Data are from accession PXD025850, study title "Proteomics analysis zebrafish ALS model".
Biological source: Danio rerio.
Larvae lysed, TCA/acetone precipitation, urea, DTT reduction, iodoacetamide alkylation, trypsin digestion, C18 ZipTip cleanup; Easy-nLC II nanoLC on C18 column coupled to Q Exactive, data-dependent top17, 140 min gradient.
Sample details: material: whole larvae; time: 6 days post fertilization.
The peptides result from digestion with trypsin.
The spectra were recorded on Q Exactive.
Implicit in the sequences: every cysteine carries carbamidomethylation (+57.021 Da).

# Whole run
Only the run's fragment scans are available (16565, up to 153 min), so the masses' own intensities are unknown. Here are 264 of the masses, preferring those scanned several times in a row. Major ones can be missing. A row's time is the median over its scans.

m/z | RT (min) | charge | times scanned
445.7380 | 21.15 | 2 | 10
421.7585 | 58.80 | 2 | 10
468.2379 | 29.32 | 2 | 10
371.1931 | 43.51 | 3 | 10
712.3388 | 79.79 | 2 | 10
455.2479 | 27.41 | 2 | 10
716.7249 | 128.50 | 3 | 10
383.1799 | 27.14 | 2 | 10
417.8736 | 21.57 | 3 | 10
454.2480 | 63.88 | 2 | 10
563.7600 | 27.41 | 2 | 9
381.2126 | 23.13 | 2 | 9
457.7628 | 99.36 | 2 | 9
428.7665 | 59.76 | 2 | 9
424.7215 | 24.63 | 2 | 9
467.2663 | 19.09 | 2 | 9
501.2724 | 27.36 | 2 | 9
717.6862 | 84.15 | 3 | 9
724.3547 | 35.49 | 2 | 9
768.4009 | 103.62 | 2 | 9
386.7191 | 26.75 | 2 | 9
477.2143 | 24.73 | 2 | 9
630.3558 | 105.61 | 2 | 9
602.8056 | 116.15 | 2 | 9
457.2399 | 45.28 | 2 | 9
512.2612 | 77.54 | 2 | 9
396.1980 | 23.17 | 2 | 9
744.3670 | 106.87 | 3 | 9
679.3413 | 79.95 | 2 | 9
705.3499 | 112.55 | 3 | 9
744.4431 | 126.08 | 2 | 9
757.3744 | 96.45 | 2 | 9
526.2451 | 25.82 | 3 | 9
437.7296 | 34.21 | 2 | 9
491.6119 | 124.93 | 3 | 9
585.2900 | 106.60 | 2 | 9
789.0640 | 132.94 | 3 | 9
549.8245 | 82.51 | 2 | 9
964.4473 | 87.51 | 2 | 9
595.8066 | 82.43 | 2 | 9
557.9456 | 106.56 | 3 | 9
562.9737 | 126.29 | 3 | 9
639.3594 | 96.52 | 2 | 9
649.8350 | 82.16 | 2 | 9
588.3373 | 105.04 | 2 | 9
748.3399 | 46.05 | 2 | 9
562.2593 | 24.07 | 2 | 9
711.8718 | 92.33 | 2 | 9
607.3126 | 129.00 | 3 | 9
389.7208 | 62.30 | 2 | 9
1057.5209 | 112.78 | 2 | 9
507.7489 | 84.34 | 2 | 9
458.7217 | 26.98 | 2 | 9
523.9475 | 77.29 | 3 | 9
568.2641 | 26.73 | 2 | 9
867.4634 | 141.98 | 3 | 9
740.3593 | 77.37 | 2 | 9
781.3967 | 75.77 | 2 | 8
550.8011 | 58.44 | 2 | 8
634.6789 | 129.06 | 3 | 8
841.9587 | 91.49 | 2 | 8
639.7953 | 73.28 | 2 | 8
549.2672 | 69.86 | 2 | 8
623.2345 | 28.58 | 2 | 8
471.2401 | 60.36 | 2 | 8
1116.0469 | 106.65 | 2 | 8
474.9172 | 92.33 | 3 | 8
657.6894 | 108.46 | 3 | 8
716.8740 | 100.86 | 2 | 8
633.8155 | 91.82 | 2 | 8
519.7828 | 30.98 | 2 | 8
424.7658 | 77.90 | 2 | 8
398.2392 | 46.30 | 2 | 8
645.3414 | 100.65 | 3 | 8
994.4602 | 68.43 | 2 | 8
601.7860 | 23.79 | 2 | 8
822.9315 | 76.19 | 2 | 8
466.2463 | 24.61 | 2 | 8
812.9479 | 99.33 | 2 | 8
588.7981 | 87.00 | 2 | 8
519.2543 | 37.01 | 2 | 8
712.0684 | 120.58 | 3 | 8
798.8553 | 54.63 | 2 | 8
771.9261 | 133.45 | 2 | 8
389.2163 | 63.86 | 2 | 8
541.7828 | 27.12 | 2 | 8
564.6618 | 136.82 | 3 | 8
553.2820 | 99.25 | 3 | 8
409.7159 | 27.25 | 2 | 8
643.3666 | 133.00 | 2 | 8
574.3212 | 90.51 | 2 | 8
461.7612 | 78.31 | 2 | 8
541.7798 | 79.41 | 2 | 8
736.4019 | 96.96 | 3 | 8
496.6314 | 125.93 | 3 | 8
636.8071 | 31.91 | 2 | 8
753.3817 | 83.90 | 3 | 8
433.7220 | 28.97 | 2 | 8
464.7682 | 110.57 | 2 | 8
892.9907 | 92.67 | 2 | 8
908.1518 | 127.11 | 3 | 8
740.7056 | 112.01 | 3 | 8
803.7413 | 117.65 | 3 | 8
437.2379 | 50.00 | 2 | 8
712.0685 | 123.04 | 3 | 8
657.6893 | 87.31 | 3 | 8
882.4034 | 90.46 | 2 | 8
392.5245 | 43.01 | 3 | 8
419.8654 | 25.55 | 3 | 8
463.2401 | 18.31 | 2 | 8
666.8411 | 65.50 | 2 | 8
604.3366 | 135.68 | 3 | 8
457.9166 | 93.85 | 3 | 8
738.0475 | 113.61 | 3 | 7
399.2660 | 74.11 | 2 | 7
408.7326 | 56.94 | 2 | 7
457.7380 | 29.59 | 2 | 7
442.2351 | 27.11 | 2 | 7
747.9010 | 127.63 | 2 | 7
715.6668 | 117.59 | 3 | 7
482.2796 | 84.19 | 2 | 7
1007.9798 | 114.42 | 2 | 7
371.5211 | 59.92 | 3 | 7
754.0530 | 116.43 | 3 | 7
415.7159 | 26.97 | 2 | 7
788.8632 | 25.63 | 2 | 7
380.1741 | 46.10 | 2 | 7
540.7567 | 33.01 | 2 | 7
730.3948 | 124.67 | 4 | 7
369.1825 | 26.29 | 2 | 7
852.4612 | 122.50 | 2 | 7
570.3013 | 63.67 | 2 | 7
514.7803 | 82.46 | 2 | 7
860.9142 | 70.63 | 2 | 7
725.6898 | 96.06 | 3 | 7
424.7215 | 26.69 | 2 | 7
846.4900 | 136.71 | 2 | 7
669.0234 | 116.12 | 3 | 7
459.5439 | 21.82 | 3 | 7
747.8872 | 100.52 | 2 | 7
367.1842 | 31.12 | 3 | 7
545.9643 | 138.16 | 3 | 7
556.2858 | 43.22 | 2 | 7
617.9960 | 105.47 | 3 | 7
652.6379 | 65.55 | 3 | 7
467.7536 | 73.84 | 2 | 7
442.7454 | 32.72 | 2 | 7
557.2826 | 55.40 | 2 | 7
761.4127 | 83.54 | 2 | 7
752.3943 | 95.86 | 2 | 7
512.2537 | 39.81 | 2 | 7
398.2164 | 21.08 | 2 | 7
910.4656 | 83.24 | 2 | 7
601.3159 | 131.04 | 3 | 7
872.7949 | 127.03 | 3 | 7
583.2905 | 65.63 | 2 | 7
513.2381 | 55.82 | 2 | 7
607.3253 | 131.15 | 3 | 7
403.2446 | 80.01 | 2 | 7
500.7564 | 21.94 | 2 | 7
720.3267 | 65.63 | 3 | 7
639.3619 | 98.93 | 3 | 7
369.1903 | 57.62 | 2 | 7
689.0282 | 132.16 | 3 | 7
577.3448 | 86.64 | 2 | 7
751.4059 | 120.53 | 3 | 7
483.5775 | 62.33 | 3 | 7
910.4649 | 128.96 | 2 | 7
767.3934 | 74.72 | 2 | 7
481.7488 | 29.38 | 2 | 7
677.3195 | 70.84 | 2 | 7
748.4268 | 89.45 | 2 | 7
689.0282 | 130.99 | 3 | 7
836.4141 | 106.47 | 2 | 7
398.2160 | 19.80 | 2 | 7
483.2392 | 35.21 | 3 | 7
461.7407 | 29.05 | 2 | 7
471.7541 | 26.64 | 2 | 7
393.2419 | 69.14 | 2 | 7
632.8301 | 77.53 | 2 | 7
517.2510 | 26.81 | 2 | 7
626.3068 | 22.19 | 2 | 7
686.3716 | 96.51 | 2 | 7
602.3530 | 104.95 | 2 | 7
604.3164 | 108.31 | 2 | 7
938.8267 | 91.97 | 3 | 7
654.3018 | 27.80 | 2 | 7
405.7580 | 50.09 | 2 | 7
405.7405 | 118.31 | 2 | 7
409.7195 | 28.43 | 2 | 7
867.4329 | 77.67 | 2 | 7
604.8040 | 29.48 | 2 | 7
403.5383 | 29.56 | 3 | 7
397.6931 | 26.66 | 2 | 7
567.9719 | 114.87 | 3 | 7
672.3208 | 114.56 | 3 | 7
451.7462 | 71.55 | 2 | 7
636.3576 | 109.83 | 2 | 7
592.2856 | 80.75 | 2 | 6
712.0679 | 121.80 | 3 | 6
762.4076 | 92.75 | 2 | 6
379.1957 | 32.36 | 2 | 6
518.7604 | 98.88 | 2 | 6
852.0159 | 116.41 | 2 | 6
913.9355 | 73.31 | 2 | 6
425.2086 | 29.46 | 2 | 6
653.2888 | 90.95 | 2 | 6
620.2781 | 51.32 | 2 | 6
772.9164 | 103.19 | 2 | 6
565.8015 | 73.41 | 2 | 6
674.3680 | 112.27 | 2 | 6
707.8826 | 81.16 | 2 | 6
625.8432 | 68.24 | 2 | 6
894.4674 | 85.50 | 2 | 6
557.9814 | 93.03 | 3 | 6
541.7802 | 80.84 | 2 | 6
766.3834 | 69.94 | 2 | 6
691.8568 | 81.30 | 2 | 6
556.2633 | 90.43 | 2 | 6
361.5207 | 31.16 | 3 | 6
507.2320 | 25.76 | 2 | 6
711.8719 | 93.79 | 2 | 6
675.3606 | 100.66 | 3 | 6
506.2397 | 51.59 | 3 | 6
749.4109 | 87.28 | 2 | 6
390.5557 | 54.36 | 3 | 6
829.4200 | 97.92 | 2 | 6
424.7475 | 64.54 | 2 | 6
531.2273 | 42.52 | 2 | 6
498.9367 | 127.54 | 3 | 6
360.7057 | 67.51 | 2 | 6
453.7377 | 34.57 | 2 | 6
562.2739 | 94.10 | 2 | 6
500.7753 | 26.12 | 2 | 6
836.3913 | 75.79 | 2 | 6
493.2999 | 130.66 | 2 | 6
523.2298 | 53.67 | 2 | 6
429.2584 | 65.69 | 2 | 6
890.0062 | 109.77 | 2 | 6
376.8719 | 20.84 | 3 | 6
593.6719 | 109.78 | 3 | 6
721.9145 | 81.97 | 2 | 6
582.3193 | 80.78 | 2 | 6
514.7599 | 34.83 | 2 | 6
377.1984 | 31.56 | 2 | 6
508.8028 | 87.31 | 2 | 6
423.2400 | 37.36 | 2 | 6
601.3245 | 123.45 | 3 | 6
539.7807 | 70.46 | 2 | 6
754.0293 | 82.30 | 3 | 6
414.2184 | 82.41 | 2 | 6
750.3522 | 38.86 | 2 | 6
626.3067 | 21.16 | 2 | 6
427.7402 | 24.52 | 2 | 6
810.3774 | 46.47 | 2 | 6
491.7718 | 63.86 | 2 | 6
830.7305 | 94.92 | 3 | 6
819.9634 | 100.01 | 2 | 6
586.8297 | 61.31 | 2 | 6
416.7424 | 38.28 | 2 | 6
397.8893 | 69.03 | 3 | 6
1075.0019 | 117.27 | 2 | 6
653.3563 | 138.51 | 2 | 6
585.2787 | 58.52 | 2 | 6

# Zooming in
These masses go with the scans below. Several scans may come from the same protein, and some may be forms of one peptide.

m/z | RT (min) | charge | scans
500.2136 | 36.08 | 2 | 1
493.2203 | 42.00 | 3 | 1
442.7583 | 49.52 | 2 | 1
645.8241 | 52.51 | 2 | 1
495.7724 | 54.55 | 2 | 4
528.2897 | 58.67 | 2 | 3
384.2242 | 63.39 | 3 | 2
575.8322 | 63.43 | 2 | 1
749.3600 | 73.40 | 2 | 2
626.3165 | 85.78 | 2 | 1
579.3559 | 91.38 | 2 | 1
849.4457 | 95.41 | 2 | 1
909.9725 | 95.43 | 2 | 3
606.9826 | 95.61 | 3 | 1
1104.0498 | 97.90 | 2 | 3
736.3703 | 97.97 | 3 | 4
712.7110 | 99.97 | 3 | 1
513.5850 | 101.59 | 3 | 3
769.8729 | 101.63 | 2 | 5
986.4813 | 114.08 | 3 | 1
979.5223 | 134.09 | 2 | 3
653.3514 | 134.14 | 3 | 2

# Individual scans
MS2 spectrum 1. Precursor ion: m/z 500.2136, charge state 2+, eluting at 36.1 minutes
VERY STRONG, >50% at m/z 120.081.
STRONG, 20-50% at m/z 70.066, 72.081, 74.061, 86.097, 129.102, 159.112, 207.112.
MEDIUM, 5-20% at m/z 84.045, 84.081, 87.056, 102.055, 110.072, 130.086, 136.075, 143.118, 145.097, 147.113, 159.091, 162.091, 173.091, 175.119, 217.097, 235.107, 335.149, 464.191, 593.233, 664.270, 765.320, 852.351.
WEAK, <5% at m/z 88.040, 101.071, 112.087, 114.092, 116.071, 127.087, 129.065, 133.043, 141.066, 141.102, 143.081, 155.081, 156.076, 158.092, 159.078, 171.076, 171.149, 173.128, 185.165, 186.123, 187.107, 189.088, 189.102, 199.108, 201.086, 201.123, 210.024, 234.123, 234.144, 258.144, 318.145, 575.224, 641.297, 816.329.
ID: FSTAEECR [99%]
Assignments: immonium F = 120.08 | a2 = 207.11 | immonium T = 74.06 | immonium E-18 = 84.05 | y6 = 765.32 | y5 = 664.27 | y4 = 593.23 | y1 = 175.12 | y7 = 852.35 | y2 = 335.15 | immonium E = 102.06 | b2-18 = 217.10 | y3 = 464.19 | b2 = 235.11 | y1-17 = 158.09 | y4-18 = 575.22 | b3-18 = 318.15 | immonium R-17 = 112.09 | immonium C(cam) = 133.04

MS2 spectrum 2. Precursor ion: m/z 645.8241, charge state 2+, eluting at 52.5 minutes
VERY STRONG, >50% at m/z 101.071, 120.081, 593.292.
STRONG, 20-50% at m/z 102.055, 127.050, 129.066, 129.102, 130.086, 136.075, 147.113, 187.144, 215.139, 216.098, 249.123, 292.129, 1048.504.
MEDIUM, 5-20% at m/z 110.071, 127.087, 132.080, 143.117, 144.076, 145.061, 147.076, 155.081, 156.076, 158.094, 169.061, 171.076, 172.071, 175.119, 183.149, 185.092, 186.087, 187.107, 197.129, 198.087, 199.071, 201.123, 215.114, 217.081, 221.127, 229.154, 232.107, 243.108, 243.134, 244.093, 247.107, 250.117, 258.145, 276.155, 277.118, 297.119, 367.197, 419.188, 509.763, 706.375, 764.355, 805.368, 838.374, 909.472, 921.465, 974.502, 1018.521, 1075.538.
ID: TNGPSQLPEGYK [90%]
Assignments: y5 = 593.29 | immonium Q = 101.07 | y1-18 = 129.10 | y1 = 147.11 | immonium Y = 136.08 | immonium E = 102.06 | b2 = 216.10 | y1-17 = 130.09 | y6 = 706.38 | y3 = 367.20 | y8 = 921.47 | b2-17 = 199.07 | y10 = 1075.54 | y9 = 1018.52 | b2-18 = 198.09 | y9^2 = 509.76

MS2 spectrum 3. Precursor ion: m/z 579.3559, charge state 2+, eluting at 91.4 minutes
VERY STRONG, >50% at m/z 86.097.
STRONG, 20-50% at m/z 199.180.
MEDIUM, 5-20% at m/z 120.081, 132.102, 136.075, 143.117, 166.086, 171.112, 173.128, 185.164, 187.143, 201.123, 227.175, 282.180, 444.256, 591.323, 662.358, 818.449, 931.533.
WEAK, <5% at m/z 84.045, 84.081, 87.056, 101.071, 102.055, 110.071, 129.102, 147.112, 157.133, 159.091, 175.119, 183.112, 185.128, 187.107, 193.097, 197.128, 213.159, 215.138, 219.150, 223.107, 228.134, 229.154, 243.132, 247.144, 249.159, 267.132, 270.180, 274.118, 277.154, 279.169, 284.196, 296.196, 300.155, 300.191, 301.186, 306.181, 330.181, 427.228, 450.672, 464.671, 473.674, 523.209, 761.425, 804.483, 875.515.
ID: IIIGVAFPTAR [99%]
Assignments: immonium L/I = 86.10 | a2 = 199.18 | immonium F = 120.08 | b2 = 227.18 | y8 = 818.45 | y9 = 931.53 | y6 = 662.36 | IG-28 internal = 143.12 | y4 = 444.26 | IG internal = 171.11 | y5 = 591.32 | y1 = 175.12 | y4-17 = 427.23 | IGV internal = 270.18 | GVA internal = 228.13 | IIG internal = 284.20 | y7 = 761.43

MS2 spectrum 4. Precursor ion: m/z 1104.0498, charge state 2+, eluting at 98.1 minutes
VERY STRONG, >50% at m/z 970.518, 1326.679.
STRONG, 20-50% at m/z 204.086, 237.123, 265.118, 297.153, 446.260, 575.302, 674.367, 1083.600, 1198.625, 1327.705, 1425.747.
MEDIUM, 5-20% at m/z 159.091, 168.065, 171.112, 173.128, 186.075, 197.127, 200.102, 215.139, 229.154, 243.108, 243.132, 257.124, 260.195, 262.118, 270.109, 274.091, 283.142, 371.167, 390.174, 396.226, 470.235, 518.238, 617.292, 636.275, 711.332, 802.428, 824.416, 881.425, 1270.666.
ID: TYFNQQVGADLPAQVEGELK [99%]
Assignments: y9 = 970.52 | y13 = 1326.68 | a2 = 237.12 | b2 = 265.12 | PAQ internal = 297.15 | y5 = 575.30 | y6 = 674.37 | y10 = 1083.60 | y11 = 1198.63 | y14 = 1425.75 | y4 = 446.26 | FNQ internal = 390.17 | b5-18 = 636.28 | y7 = 802.43 | FN internal = 262.12 | NQQ internal = 371.17 | y2 = 260.20 | NQQV internal = 470.24 | NQ internal = 243.11 | EL internal = 243.13 | QQ internal = 257.12 | EL-28 internal = 215.14 | AQ internal = 200.10

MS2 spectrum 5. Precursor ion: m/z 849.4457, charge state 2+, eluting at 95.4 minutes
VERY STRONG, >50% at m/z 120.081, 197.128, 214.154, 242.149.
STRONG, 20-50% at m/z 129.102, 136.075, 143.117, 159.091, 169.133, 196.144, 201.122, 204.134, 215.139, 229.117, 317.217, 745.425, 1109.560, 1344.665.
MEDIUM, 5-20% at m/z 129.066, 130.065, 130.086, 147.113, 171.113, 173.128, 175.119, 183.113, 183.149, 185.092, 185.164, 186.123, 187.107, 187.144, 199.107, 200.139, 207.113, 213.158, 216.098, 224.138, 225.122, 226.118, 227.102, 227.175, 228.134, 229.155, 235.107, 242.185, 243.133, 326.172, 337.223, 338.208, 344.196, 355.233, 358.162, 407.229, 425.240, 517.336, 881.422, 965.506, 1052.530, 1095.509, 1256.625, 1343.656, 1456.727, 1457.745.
ID: QILSFGSGYGGNSLLGK [99%]
Assignments: a2 = 214.15 | immonium F = 120.08 | b2 = 242.15 | immonium Y = 136.08 | y2 = 204.13 | y12 = 1109.56 | y1-18 = 129.10 | LG-28 internal = 143.12 | LS internal = 201.12 | y8 = 745.43 | y3 = 317.22 | y14+i = 1344.67 | b2-18 = 224.14 | y1 = 147.11 | LS-28 internal = 173.13 | y11 = 1052.53 | y13 = 1256.63 | LS-18 internal = 183.11 | b3-18 = 337.22 | b3-17 = 338.21 | y14 = 1343.66 | y10 = 965.51 | y15 = 1456.73 | b4-17 = 425.24 | y2-17 = 187.11 | b3 = 355.23 | SF-28 internal = 207.11 | y1-17 = 130.09 | LG internal = 171.11 | IL internal = 227.18 | SF internal = 235.11 | y2-18 = 186.12 | b2-17 = 225.12 | y5 = 517.34

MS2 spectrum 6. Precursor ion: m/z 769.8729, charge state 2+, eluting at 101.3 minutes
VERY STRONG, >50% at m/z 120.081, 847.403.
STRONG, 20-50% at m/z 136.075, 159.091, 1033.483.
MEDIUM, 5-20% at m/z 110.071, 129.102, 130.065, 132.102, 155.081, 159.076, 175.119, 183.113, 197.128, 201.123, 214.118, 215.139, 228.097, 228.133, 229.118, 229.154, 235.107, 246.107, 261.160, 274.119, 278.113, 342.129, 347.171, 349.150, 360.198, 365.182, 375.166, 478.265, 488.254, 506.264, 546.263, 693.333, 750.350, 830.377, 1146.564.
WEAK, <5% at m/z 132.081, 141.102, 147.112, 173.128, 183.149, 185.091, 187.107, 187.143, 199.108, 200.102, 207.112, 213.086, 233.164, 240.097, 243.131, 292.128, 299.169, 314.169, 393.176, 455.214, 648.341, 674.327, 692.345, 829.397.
ID: TGSFLWPGFGENAR [99%]
Assignments: y8 = 847.40 | immonium F = 120.08 | immonium W = 159.09 | y9 = 1033.48 | b4-18 = 375.17 | b3-18 = 228.10 | b3 = 246.11 | y1 = 175.12 | b2 = 159.08 | a5 = 478.27 | y7 = 750.35 | b5-18 = 488.25 | y8-17 = 830.38 | GSF-18 internal = 274.12 | y3 = 360.20 | y5 = 546.26 | y6 = 693.33 | a4 = 365.18 | PG internal = 155.08 | FL internal = 261.16 | b5 = 506.26 | SF internal = 235.11 | y10 = 1146.56 | FL-28 internal = 233.16 | b4 = 393.18 | GSF internal = 292.13 | b6 = 692.35 | SF-28 internal = 207.11 | b6-18 = 674.33 | y8-18 = 829.40

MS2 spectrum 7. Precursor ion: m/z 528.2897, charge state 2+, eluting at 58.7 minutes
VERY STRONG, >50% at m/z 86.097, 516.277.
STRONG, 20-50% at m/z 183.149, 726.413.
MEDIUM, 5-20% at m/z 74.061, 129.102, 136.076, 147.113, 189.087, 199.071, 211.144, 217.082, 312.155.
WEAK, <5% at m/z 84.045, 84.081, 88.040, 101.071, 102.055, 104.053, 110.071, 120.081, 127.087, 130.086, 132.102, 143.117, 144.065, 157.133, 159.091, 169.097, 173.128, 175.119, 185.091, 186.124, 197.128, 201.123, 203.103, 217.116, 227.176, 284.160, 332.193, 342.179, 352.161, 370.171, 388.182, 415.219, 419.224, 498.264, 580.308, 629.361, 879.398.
ID: DTIPIPSGGAK [99%]
Assignments: immonium L/I = 86.10 | y6 = 516.28 | y8 = 726.41 | IP-28 internal = 183.15 | b2 = 217.08 | b2-18 = 199.07 | b3-18 = 312.16 | IP internal = 211.14 | a2 = 189.09 | immonium T = 74.06 | y1-18 = 129.10 | y1 = 147.11 | PSGGA internal = 370.17 | immonium K-17 = 84.08 | y4 = 332.19 | y6-18 = 498.26 | y7 = 629.36 | y1-17 = 130.09 | y5 = 419.22 | a1 = 88.04 | PS internal = 185.09 | y2-17 = 201.12

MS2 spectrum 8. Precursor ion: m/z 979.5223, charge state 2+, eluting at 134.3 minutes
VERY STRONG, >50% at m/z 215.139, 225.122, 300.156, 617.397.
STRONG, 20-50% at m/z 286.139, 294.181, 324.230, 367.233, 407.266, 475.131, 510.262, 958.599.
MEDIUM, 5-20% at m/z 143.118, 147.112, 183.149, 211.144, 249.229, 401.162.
ID: ELGLDDEDIIDLPILFK [90%]
Assignments: y5 = 617.40 | b2-18 = 225.12 | a2 = 215.14 | b3 = 300.16 | y8 = 958.60 | DDED internal = 475.13 | y3 = 407.27 | y2 = 294.18 | LPI internal = 324.23 | GLD internal = 286.14 | b5-18 = 510.26 | LP internal = 211.14 | LP-28 internal = 183.15 | y1 = 147.11

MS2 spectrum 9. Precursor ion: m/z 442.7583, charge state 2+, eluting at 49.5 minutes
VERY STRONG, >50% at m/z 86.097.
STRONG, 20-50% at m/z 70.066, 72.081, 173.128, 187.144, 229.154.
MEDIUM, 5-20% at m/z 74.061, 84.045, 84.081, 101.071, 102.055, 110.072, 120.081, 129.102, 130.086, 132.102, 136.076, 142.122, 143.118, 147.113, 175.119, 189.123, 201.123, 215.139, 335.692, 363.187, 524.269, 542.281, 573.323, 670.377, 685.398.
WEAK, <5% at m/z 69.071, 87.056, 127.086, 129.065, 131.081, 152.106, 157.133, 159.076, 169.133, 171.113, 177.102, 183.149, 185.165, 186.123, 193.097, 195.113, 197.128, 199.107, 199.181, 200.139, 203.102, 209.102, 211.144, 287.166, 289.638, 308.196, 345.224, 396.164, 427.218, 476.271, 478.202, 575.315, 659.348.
ID: ITPPITDK [99%]
Assignments: immonium L/I = 86.10 | immonium P = 70.07 | a2 = 187.14 | y6^2 = 335.69 | y6 = 670.38 | b2 = 215.14 | immonium T = 74.06 | y5 = 573.32 | y1-18 = 129.10 | y1 = 147.11 | immonium K-17 = 84.08 | y1-17 = 130.09 | y3 = 363.19 | PPITD internal = 524.27 | b2-18 = 197.13 | y5^2 = 287.17 | TP-28 internal = 171.11 | PI-28 internal = 183.15 | PPI internal = 308.20 | PI internal = 211.14 | PITD internal = 427.22 | PP internal = 195.11 | TP internal = 199.11 | y4 = 476.27

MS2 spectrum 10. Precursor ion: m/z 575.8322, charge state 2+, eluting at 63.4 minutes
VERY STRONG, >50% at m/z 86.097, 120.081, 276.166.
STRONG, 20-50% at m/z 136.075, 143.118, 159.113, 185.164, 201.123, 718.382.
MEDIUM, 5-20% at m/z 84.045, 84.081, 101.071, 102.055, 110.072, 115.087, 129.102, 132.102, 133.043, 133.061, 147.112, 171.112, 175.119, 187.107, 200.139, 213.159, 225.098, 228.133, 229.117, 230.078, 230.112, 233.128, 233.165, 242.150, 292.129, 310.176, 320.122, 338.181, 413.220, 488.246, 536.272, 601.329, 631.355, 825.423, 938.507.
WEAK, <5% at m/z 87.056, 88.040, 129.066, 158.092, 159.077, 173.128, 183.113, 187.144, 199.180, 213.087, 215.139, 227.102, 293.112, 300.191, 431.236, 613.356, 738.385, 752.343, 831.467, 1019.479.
ID: VLISHLPDTR [99%]
Assignments: immonium L/I = 86.10 | y2 = 276.17 | a2 = 185.16 | b2 = 213.16 | y1 = 175.12 | y7 = 825.42 | y4 = 488.25 | immonium H = 110.07 | ISH internal = 338.18 | y5 = 601.33 | y8 = 938.51 | immonium D = 88.04 | y6 = 738.39 | y1-17 = 158.09
Likely co-fragmented peptide: GDFISTVQQR, 2+, precursor 575.80. Ions: b3 = 320.12 | y3 = 431.24 | y5 = 631.36 | y6 = 718.38 | y7 = 831.47

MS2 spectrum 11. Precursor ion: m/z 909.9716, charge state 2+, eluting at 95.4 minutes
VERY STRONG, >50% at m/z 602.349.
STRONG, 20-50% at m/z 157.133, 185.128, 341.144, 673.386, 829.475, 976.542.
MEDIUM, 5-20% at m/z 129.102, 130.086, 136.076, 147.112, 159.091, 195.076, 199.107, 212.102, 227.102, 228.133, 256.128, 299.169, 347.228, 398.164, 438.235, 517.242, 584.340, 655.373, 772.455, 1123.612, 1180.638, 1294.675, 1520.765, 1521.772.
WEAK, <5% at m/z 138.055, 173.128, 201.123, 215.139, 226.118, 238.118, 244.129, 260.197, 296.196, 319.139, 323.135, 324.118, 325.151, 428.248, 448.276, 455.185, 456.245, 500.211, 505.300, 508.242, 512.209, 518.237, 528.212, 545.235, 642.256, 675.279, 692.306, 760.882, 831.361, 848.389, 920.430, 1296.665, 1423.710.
ID: AINPENGFFGVAPGTSLK [99%]
Assignments: y6 = 602.35 | y7 = 673.39 | a2 = 157.13 | y10 = 976.54 | y9 = 829.48 | b2 = 185.13 | NPE internal = 341.14 | PE internal = 227.10 | b3 = 299.17 | y12 = 1180.64 | y13 = 1294.68 | y15+i = 1521.77 | NP internal = 212.10 | y15 = 1520.77 | PE-28 internal = 199.11 | y3 = 347.23 | PGT internal = 256.13 | y6-18 = 584.34 | y1 = 147.11 | IN internal = 228.13 | y1-18 = 129.10 | PENG internal = 398.16 | y11 = 1123.61 | y7-18 = 655.37 | y8 = 772.46 | y1-17 = 130.09 | PGTSL internal = 456.25 | y2 = 260.20 | y5 = 505.30 | APG internal = 226.12 | PENGF internal = 545.24 | y4 = 448.28 | SL-28 internal = 173.13 | y14 = 1423.71 | PGT-18 internal = 238.12 | b5-17 = 508.24 | SL internal = 201.12 | NGF internal = 319.14 | NPE-18 internal = 323.14 | y15^2 = 760.88 | NPEN internal = 455.19 | PENGFF internal = 692.31

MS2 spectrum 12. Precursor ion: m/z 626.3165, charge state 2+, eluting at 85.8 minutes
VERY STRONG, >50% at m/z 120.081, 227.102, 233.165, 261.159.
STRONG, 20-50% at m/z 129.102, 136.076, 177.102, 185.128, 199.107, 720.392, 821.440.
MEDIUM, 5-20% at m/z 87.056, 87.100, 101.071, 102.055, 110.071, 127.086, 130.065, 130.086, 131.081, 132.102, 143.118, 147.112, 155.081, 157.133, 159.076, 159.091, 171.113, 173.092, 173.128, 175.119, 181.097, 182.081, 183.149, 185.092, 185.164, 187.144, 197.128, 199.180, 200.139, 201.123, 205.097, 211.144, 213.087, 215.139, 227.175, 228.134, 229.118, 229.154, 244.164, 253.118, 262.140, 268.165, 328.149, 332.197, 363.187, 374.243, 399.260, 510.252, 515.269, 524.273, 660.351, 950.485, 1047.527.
ID: GFPETPIFTDK [99%]
Assignments: immonium F = 120.08 | a2 = 177.10 | y1-18 = 129.10 | y6 = 720.39 | y7 = 821.44 | y1 = 147.11 | immonium E = 102.06 | PET internal = 328.15 | y4 = 510.25 | y9^2 = 524.27 | y1-17 = 130.09 | y3 = 363.19 | y8 = 950.49 | y9-18^2 = 515.27 | y9 = 1047.53 | y2 = 262.14 | b2 = 205.10

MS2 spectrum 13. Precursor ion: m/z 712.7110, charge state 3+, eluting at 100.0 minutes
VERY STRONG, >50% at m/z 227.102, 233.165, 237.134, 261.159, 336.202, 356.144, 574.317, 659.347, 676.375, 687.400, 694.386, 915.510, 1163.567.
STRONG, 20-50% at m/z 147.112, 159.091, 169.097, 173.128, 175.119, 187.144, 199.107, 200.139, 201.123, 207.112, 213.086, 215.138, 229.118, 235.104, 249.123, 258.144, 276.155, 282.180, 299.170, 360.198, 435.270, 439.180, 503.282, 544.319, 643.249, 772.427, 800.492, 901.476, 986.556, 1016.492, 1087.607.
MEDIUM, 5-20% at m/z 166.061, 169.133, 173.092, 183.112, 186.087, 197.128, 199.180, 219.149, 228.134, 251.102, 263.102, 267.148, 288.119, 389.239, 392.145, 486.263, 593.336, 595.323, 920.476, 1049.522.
ID: VHVVTGTPEETADLLANLEK [99%]
Assignments: b3 = 336.20 | b2 = 237.13 | b7 = 694.39 | y5 = 574.32 | b7-18 = 676.38 | y6 = 687.40 | y8 = 915.51 | PEE internal = 356.14 | y4 = 503.28 | y1 = 147.11 | b4 = 435.27 | y9 = 986.56 | y2-18 = 258.14 | LAN internal = 299.17 | y7 = 800.49 | y2 = 276.16 | TAD internal = 288.12 | b9 = 920.48 | b10 = 1049.52 | y3 = 389.24 | b6 = 593.34

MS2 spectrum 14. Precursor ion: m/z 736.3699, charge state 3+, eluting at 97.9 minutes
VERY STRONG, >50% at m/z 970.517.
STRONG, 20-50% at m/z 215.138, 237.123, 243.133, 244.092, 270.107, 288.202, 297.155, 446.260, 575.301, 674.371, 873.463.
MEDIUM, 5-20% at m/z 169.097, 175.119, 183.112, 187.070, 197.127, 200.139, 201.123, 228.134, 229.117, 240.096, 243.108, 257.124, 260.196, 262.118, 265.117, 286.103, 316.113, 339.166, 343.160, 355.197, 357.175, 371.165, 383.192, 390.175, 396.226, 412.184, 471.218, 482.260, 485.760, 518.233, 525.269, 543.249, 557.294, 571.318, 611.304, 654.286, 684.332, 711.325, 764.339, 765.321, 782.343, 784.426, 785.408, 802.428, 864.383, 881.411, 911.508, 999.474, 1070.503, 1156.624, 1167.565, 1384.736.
Same neutral mass as scan 4, in a different charge state and at about the same time. Shared peaks include that scan's b2, y2, y4, y5, y6, y7 and y9.
ID: TYFNQQVGADLPAQVEGELK [99%]
Assignments: y9 = 970.52 | a2 = 237.12 | PAQ internal = 297.16 | y8 = 873.46 | y6 = 674.37 | GAD internal = 244.09 | y5 = 575.30 | y4 = 446.26 | PA internal = 169.10 | y2 = 260.20 | b2 = 265.12 | y7 = 802.43 | b6 = 782.34 | y7-17 = 785.41 | QV-28 internal = 200.14 | b5 = 654.29 | b6-17 = 765.32 | VGAD internal = 343.16 | FNQ internal = 390.18 | QV internal = 228.13 | PAQV internal = 396.23 | DL-28 internal = 201.12 | y9^2 = 485.76 | b7 = 881.41 | QVE internal = 357.18 | QVE-18 internal = 339.17 | NQQ internal = 371.17 | b7-17 = 864.38 | b3 = 412.18 | FN internal = 262.12 | AD internal = 187.07 | NQ internal = 243.11 | EGE internal = 316.11 | FNQQ internal = 518.23 | y5-18 = 557.29 | DL internal = 229.12 | b6-18 = 764.34 | QQ internal = 257.12
Likely co-fragmented peptide: EIVPGDIVEVSVGDKVPADIR, 3+, precursor 736.40. Ions: y1 = 175.12 | b2 = 243.13 | y2 = 288.20 | y5 = 571.32 | b6 = 611.30 | y11 = 1156.62 | y13 = 1384.74

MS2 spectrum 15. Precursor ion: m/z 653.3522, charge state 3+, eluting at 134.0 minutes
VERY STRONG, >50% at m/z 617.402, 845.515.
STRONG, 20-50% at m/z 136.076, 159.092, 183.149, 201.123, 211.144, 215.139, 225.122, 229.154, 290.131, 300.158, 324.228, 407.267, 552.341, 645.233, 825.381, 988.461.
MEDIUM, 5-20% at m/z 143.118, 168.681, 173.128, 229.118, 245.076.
The same neutral mass as scan 8, at another charge and at about the same time. The peaks in common include that scan's b3, y3 and y5.
ID: ELGLDDEDIIDLPILFK [90%]
Assignments: y7 = 845.52 | y5 = 617.40 | a2 = 215.14 | LPI internal = 324.23 | y3 = 407.27 | b2-18 = 225.12 | b3 = 300.16

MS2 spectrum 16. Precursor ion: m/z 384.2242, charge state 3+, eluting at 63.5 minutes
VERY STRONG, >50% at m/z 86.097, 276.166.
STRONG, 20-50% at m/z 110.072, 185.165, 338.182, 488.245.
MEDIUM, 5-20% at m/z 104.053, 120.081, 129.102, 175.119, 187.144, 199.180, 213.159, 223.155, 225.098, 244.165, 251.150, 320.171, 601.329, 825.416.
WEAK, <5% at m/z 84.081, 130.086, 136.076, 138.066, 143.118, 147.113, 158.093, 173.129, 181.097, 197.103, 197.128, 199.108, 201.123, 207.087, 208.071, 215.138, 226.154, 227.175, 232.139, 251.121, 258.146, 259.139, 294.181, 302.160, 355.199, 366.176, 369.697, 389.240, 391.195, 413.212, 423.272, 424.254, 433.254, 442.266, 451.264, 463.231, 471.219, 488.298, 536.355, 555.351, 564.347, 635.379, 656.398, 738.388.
Same neutral mass as scan 10, at another charge and at about the same time. The peaks in common include scan 10's b2, y1, y2, y4, y5, y6 and y7.
ID: VLISHLPDTR [99%]
Assignments: immonium L/I = 86.10 | y2 = 276.17 | a2 = 185.17 | y4 = 488.25 | ISH internal = 338.18 | immonium H = 110.07 | SH internal = 225.10 | y5 = 601.33 | HL internal = 251.15 | LI-28 internal = 199.18 | ISH-18 internal = 320.17 | HL-28 internal = 223.16 | y7 = 825.42 | y1 = 175.12 | b2 = 213.16 | LISH internal = 451.26 | SH-28 internal = 197.10 | y6 = 738.39 | y6^2 = 369.70 | IS-28 internal = 173.13 | y2-17 = 259.14 | y7^2 = 413.21 | LI internal = 227.18 | IS internal = 201.12 | SH-18 internal = 207.09 | HLPD internal = 463.23 | y1-17 = 158.09 | y3 = 391.20 | y4-17 = 471.22

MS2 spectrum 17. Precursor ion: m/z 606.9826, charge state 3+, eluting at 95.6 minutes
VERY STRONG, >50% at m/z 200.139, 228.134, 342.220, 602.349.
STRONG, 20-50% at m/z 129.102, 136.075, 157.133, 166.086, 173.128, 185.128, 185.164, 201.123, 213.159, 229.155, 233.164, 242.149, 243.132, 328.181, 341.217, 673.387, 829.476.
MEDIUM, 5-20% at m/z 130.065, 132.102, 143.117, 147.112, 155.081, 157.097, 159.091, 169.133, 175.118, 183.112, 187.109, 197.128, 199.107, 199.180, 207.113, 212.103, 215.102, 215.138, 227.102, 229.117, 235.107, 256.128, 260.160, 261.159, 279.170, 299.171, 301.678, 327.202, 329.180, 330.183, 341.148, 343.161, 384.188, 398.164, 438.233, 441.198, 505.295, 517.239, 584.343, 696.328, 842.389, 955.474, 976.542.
The same neutral mass as scan 11, in a different charge state and at about the same time. Shared peaks include scan 11's b2, b3, y1, y5, y6, y7, y9 and y10.
ID: AINPENGFFGVAPGTSLK [99%]
Assignments: GVA internal = 228.13 | y6 = 602.35 | y7 = 673.39 | a2 = 157.13 | y9 = 829.48 | y1-18 = 129.10 | b2 = 185.13 | y6^2 = 301.68 | y5 = 505.30 | b3 = 299.17 | y1 = 147.11 | y10 = 976.54 | PGT internal = 256.13 | b7 = 696.33 | PGTS internal = 343.16 | y6-18 = 584.34 | PENG internal = 398.16

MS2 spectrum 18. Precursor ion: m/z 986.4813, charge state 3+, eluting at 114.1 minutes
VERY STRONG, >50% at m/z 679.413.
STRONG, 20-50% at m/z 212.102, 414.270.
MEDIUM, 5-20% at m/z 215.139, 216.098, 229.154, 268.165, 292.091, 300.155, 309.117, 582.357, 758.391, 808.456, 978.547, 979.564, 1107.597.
ID: NTVFTNVGETSDGGVWWEGLEPPAPGIK [90%]
Assignments: y7 = 679.41 | y4 = 414.27 | y10 = 978.55 | b2 = 216.10 | y11 = 1107.60 | b7-18 = 758.39 | y8 = 808.46 | y6 = 582.36 | EGL internal = 300.16 | PGI internal = 268.17

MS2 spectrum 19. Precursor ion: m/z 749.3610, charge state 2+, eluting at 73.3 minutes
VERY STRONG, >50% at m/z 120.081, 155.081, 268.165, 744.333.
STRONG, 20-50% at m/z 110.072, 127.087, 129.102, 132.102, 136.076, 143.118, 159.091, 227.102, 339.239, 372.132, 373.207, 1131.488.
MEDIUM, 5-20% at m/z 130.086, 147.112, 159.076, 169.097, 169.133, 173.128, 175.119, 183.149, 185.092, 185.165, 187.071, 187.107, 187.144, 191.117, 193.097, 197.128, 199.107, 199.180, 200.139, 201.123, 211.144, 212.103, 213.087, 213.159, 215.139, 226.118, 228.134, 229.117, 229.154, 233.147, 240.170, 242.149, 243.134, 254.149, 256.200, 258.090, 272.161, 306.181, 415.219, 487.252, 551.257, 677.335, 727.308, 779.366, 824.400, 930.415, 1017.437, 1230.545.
ID: GPLVNSWPCNPEK [99%]
Assignments: b2 = 155.08 | y6 = 744.33 | b3 = 268.17 | a2 = 127.09 | PCN internal = 372.13 | y1-18 = 129.10 | y9 = 1131.49 | y3 = 373.21 | immonium W = 159.09 | a3 = 240.17 | y1 = 147.11 | y7 = 930.42 | y8 = 1017.44 | y1-17 = 130.09 | y4 = 487.25 | y6-17 = 727.31 | y10 = 1230.55

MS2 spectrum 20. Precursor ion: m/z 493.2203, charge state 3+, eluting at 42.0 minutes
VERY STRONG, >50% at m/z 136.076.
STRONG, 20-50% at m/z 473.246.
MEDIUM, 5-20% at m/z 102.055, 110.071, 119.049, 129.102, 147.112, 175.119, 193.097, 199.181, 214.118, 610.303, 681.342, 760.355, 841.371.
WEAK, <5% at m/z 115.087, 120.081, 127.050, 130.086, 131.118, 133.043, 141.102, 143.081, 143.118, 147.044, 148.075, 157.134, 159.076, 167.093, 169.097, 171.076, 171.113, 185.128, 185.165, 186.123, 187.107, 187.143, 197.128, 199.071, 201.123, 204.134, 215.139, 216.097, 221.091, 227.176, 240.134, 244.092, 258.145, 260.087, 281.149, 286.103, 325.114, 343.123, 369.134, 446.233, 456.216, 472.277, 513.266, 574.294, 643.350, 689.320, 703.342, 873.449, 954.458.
ID: YGDSTLCAHPNSR [99%]
Assignments: immonium Y = 136.08 | y4 = 473.25 | immonium H = 110.07 | y7 = 841.37 | y6 = 681.34 | y1 = 175.12 | y5 = 610.30 | a2 = 193.10 | b2 = 221.09 | y8 = 954.46 | TL internal = 215.14 | TL-18 internal = 197.13 | TL-28 internal = 187.14 | y4-17 = 456.22 | immonium C(cam) = 133.04 | CAH internal = 369.13 | GDS internal = 260.09

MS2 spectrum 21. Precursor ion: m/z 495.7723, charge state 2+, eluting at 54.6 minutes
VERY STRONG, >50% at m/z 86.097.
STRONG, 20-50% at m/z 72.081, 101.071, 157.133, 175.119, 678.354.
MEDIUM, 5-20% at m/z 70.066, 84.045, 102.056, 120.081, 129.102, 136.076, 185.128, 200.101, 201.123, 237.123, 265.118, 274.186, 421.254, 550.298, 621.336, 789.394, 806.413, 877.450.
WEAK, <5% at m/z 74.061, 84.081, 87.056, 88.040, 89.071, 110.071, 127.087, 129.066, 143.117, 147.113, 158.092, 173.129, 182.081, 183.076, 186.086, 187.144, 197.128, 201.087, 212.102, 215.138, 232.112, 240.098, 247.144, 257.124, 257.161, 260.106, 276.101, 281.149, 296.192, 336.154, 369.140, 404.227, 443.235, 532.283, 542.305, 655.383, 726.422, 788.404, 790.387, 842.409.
ID: LAQGAEFVR [99%]
Assignments: immonium L/I = 86.10 | immonium Q = 101.07 | y6 = 678.35 | a2 = 157.13 | immonium V = 72.08 | y1 = 175.12 | immonium E-18 = 84.05 | b2 = 185.13 | y3 = 421.25 | y7 = 806.41 | y7-17 = 789.39 | y8 = 877.45 | immonium E = 102.06 | immonium F = 120.08 | y2 = 274.19 | y4 = 550.30 | y5 = 621.34 | AQ internal = 200.10 | AE internal = 201.09 | AE-18 internal = 183.08 | y7-18 = 788.40 | y4-18 = 532.28 | FV internal = 247.14 | y1-17 = 158.09 | GA internal = 129.07 | y3-17 = 404.23 | QG internal = 186.09 | y2-17 = 257.16 | AQG internal = 257.12

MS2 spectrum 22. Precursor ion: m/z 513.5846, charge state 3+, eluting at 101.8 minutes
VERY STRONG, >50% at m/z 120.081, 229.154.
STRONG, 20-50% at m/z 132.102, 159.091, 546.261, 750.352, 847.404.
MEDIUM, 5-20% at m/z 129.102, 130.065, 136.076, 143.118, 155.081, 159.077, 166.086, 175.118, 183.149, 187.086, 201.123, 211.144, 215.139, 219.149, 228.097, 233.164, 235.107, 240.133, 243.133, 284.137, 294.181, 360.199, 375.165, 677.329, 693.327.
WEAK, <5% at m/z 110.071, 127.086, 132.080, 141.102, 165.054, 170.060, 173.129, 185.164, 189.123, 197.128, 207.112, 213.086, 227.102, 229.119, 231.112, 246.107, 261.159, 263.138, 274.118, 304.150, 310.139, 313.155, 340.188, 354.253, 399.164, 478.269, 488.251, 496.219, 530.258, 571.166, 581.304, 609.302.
Same neutral mass as scan 6, at another charge. Shared peaks include that scan's b2, b3, y1, y3, y5, y6, y7 and y8.
ID: TGSFLWPGFGENAR [99%]
Assignments: immonium F = 120.08 | immonium W = 159.09 | y7 = 750.35 | y8 = 847.40 | y5 = 546.26 | PG internal = 155.08 | y6 = 693.33 | b2 = 159.08 | y1 = 175.12 | y3 = 360.20 | FL-28 internal = 233.16 | b3-18 = 228.10 | SF internal = 235.11 | WP internal = 284.14 | b4-18 = 375.17 | b3 = 246.11 | FL internal = 261.16 | PG-28 internal = 127.09 | b5-18 = 488.25 | SF-28 internal = 207.11

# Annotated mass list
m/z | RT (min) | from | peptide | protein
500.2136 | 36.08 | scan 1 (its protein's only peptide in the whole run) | FSTAEECR | lamp1a (rests on one peptide)
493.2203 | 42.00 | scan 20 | YGDSTLCAHPNSR | pck2
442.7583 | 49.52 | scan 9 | ITPPITDK | padi2
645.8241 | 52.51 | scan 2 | TNGPSQLPEGYK | padi2
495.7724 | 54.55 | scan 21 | LAQGAEFVR | pck2
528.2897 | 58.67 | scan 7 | DTIPIPSGGAK | pck2
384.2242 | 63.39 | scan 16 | VLISHLPDTR | pck2
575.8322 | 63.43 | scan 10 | VLISHLPDTR | pck2
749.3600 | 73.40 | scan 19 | GPLVNSWPCNPEK | pck2
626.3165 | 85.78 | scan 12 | GFPETPIFTDK | padi2
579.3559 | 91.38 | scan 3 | IIIGVAFPTAR | padi2
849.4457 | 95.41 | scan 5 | QILSFGSGYGGNSLLGK | pck2
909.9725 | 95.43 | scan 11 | AINPENGFFGVAPGTSLK | pck2
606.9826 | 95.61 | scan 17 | AINPENGFFGVAPGTSLK | pck2
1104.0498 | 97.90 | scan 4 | TYFNQQVGADLPAQVEGELK | pck2
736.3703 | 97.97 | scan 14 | TYFNQQVGADLPAQVEGELK | pck2
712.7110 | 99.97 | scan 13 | VHVVTGTPEETADLLANLEK | pck2
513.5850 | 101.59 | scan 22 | TGSFLWPGFGENAR | pck2
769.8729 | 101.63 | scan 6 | TGSFLWPGFGENAR | pck2
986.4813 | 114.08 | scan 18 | NTVFTNVGETSDGGVWWEGLEPPAPGIK | pck2
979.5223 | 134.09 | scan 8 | ELGLDDEDIIDLPILFK | padi2
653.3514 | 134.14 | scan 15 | ELGLDDEDIIDLPILFK | padi2

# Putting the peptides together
- Scans 2, 3, 8, 9, 12 and 15: 5 peptides of protein-arginine deiminase (padi2, A0A8M2BJD0). These scans cover residues 78-85, 208-219, 312-322, 462-472 and 588-604 of its 701 residues.
- Scans 4, 5, 6, 7, 10, 11, 13, 14, 16, 17, 18, 19, 20, 21 and 22: 11 peptides of phosphoenolpyruvate carboxykinase (GTP) (pck2, Q6P3H6). These scans cover residues 51-70, 109-119, 193-201, 214-253, 335-352, 364-391, 402-414, 533-546 and 609-628 of its 636 residues.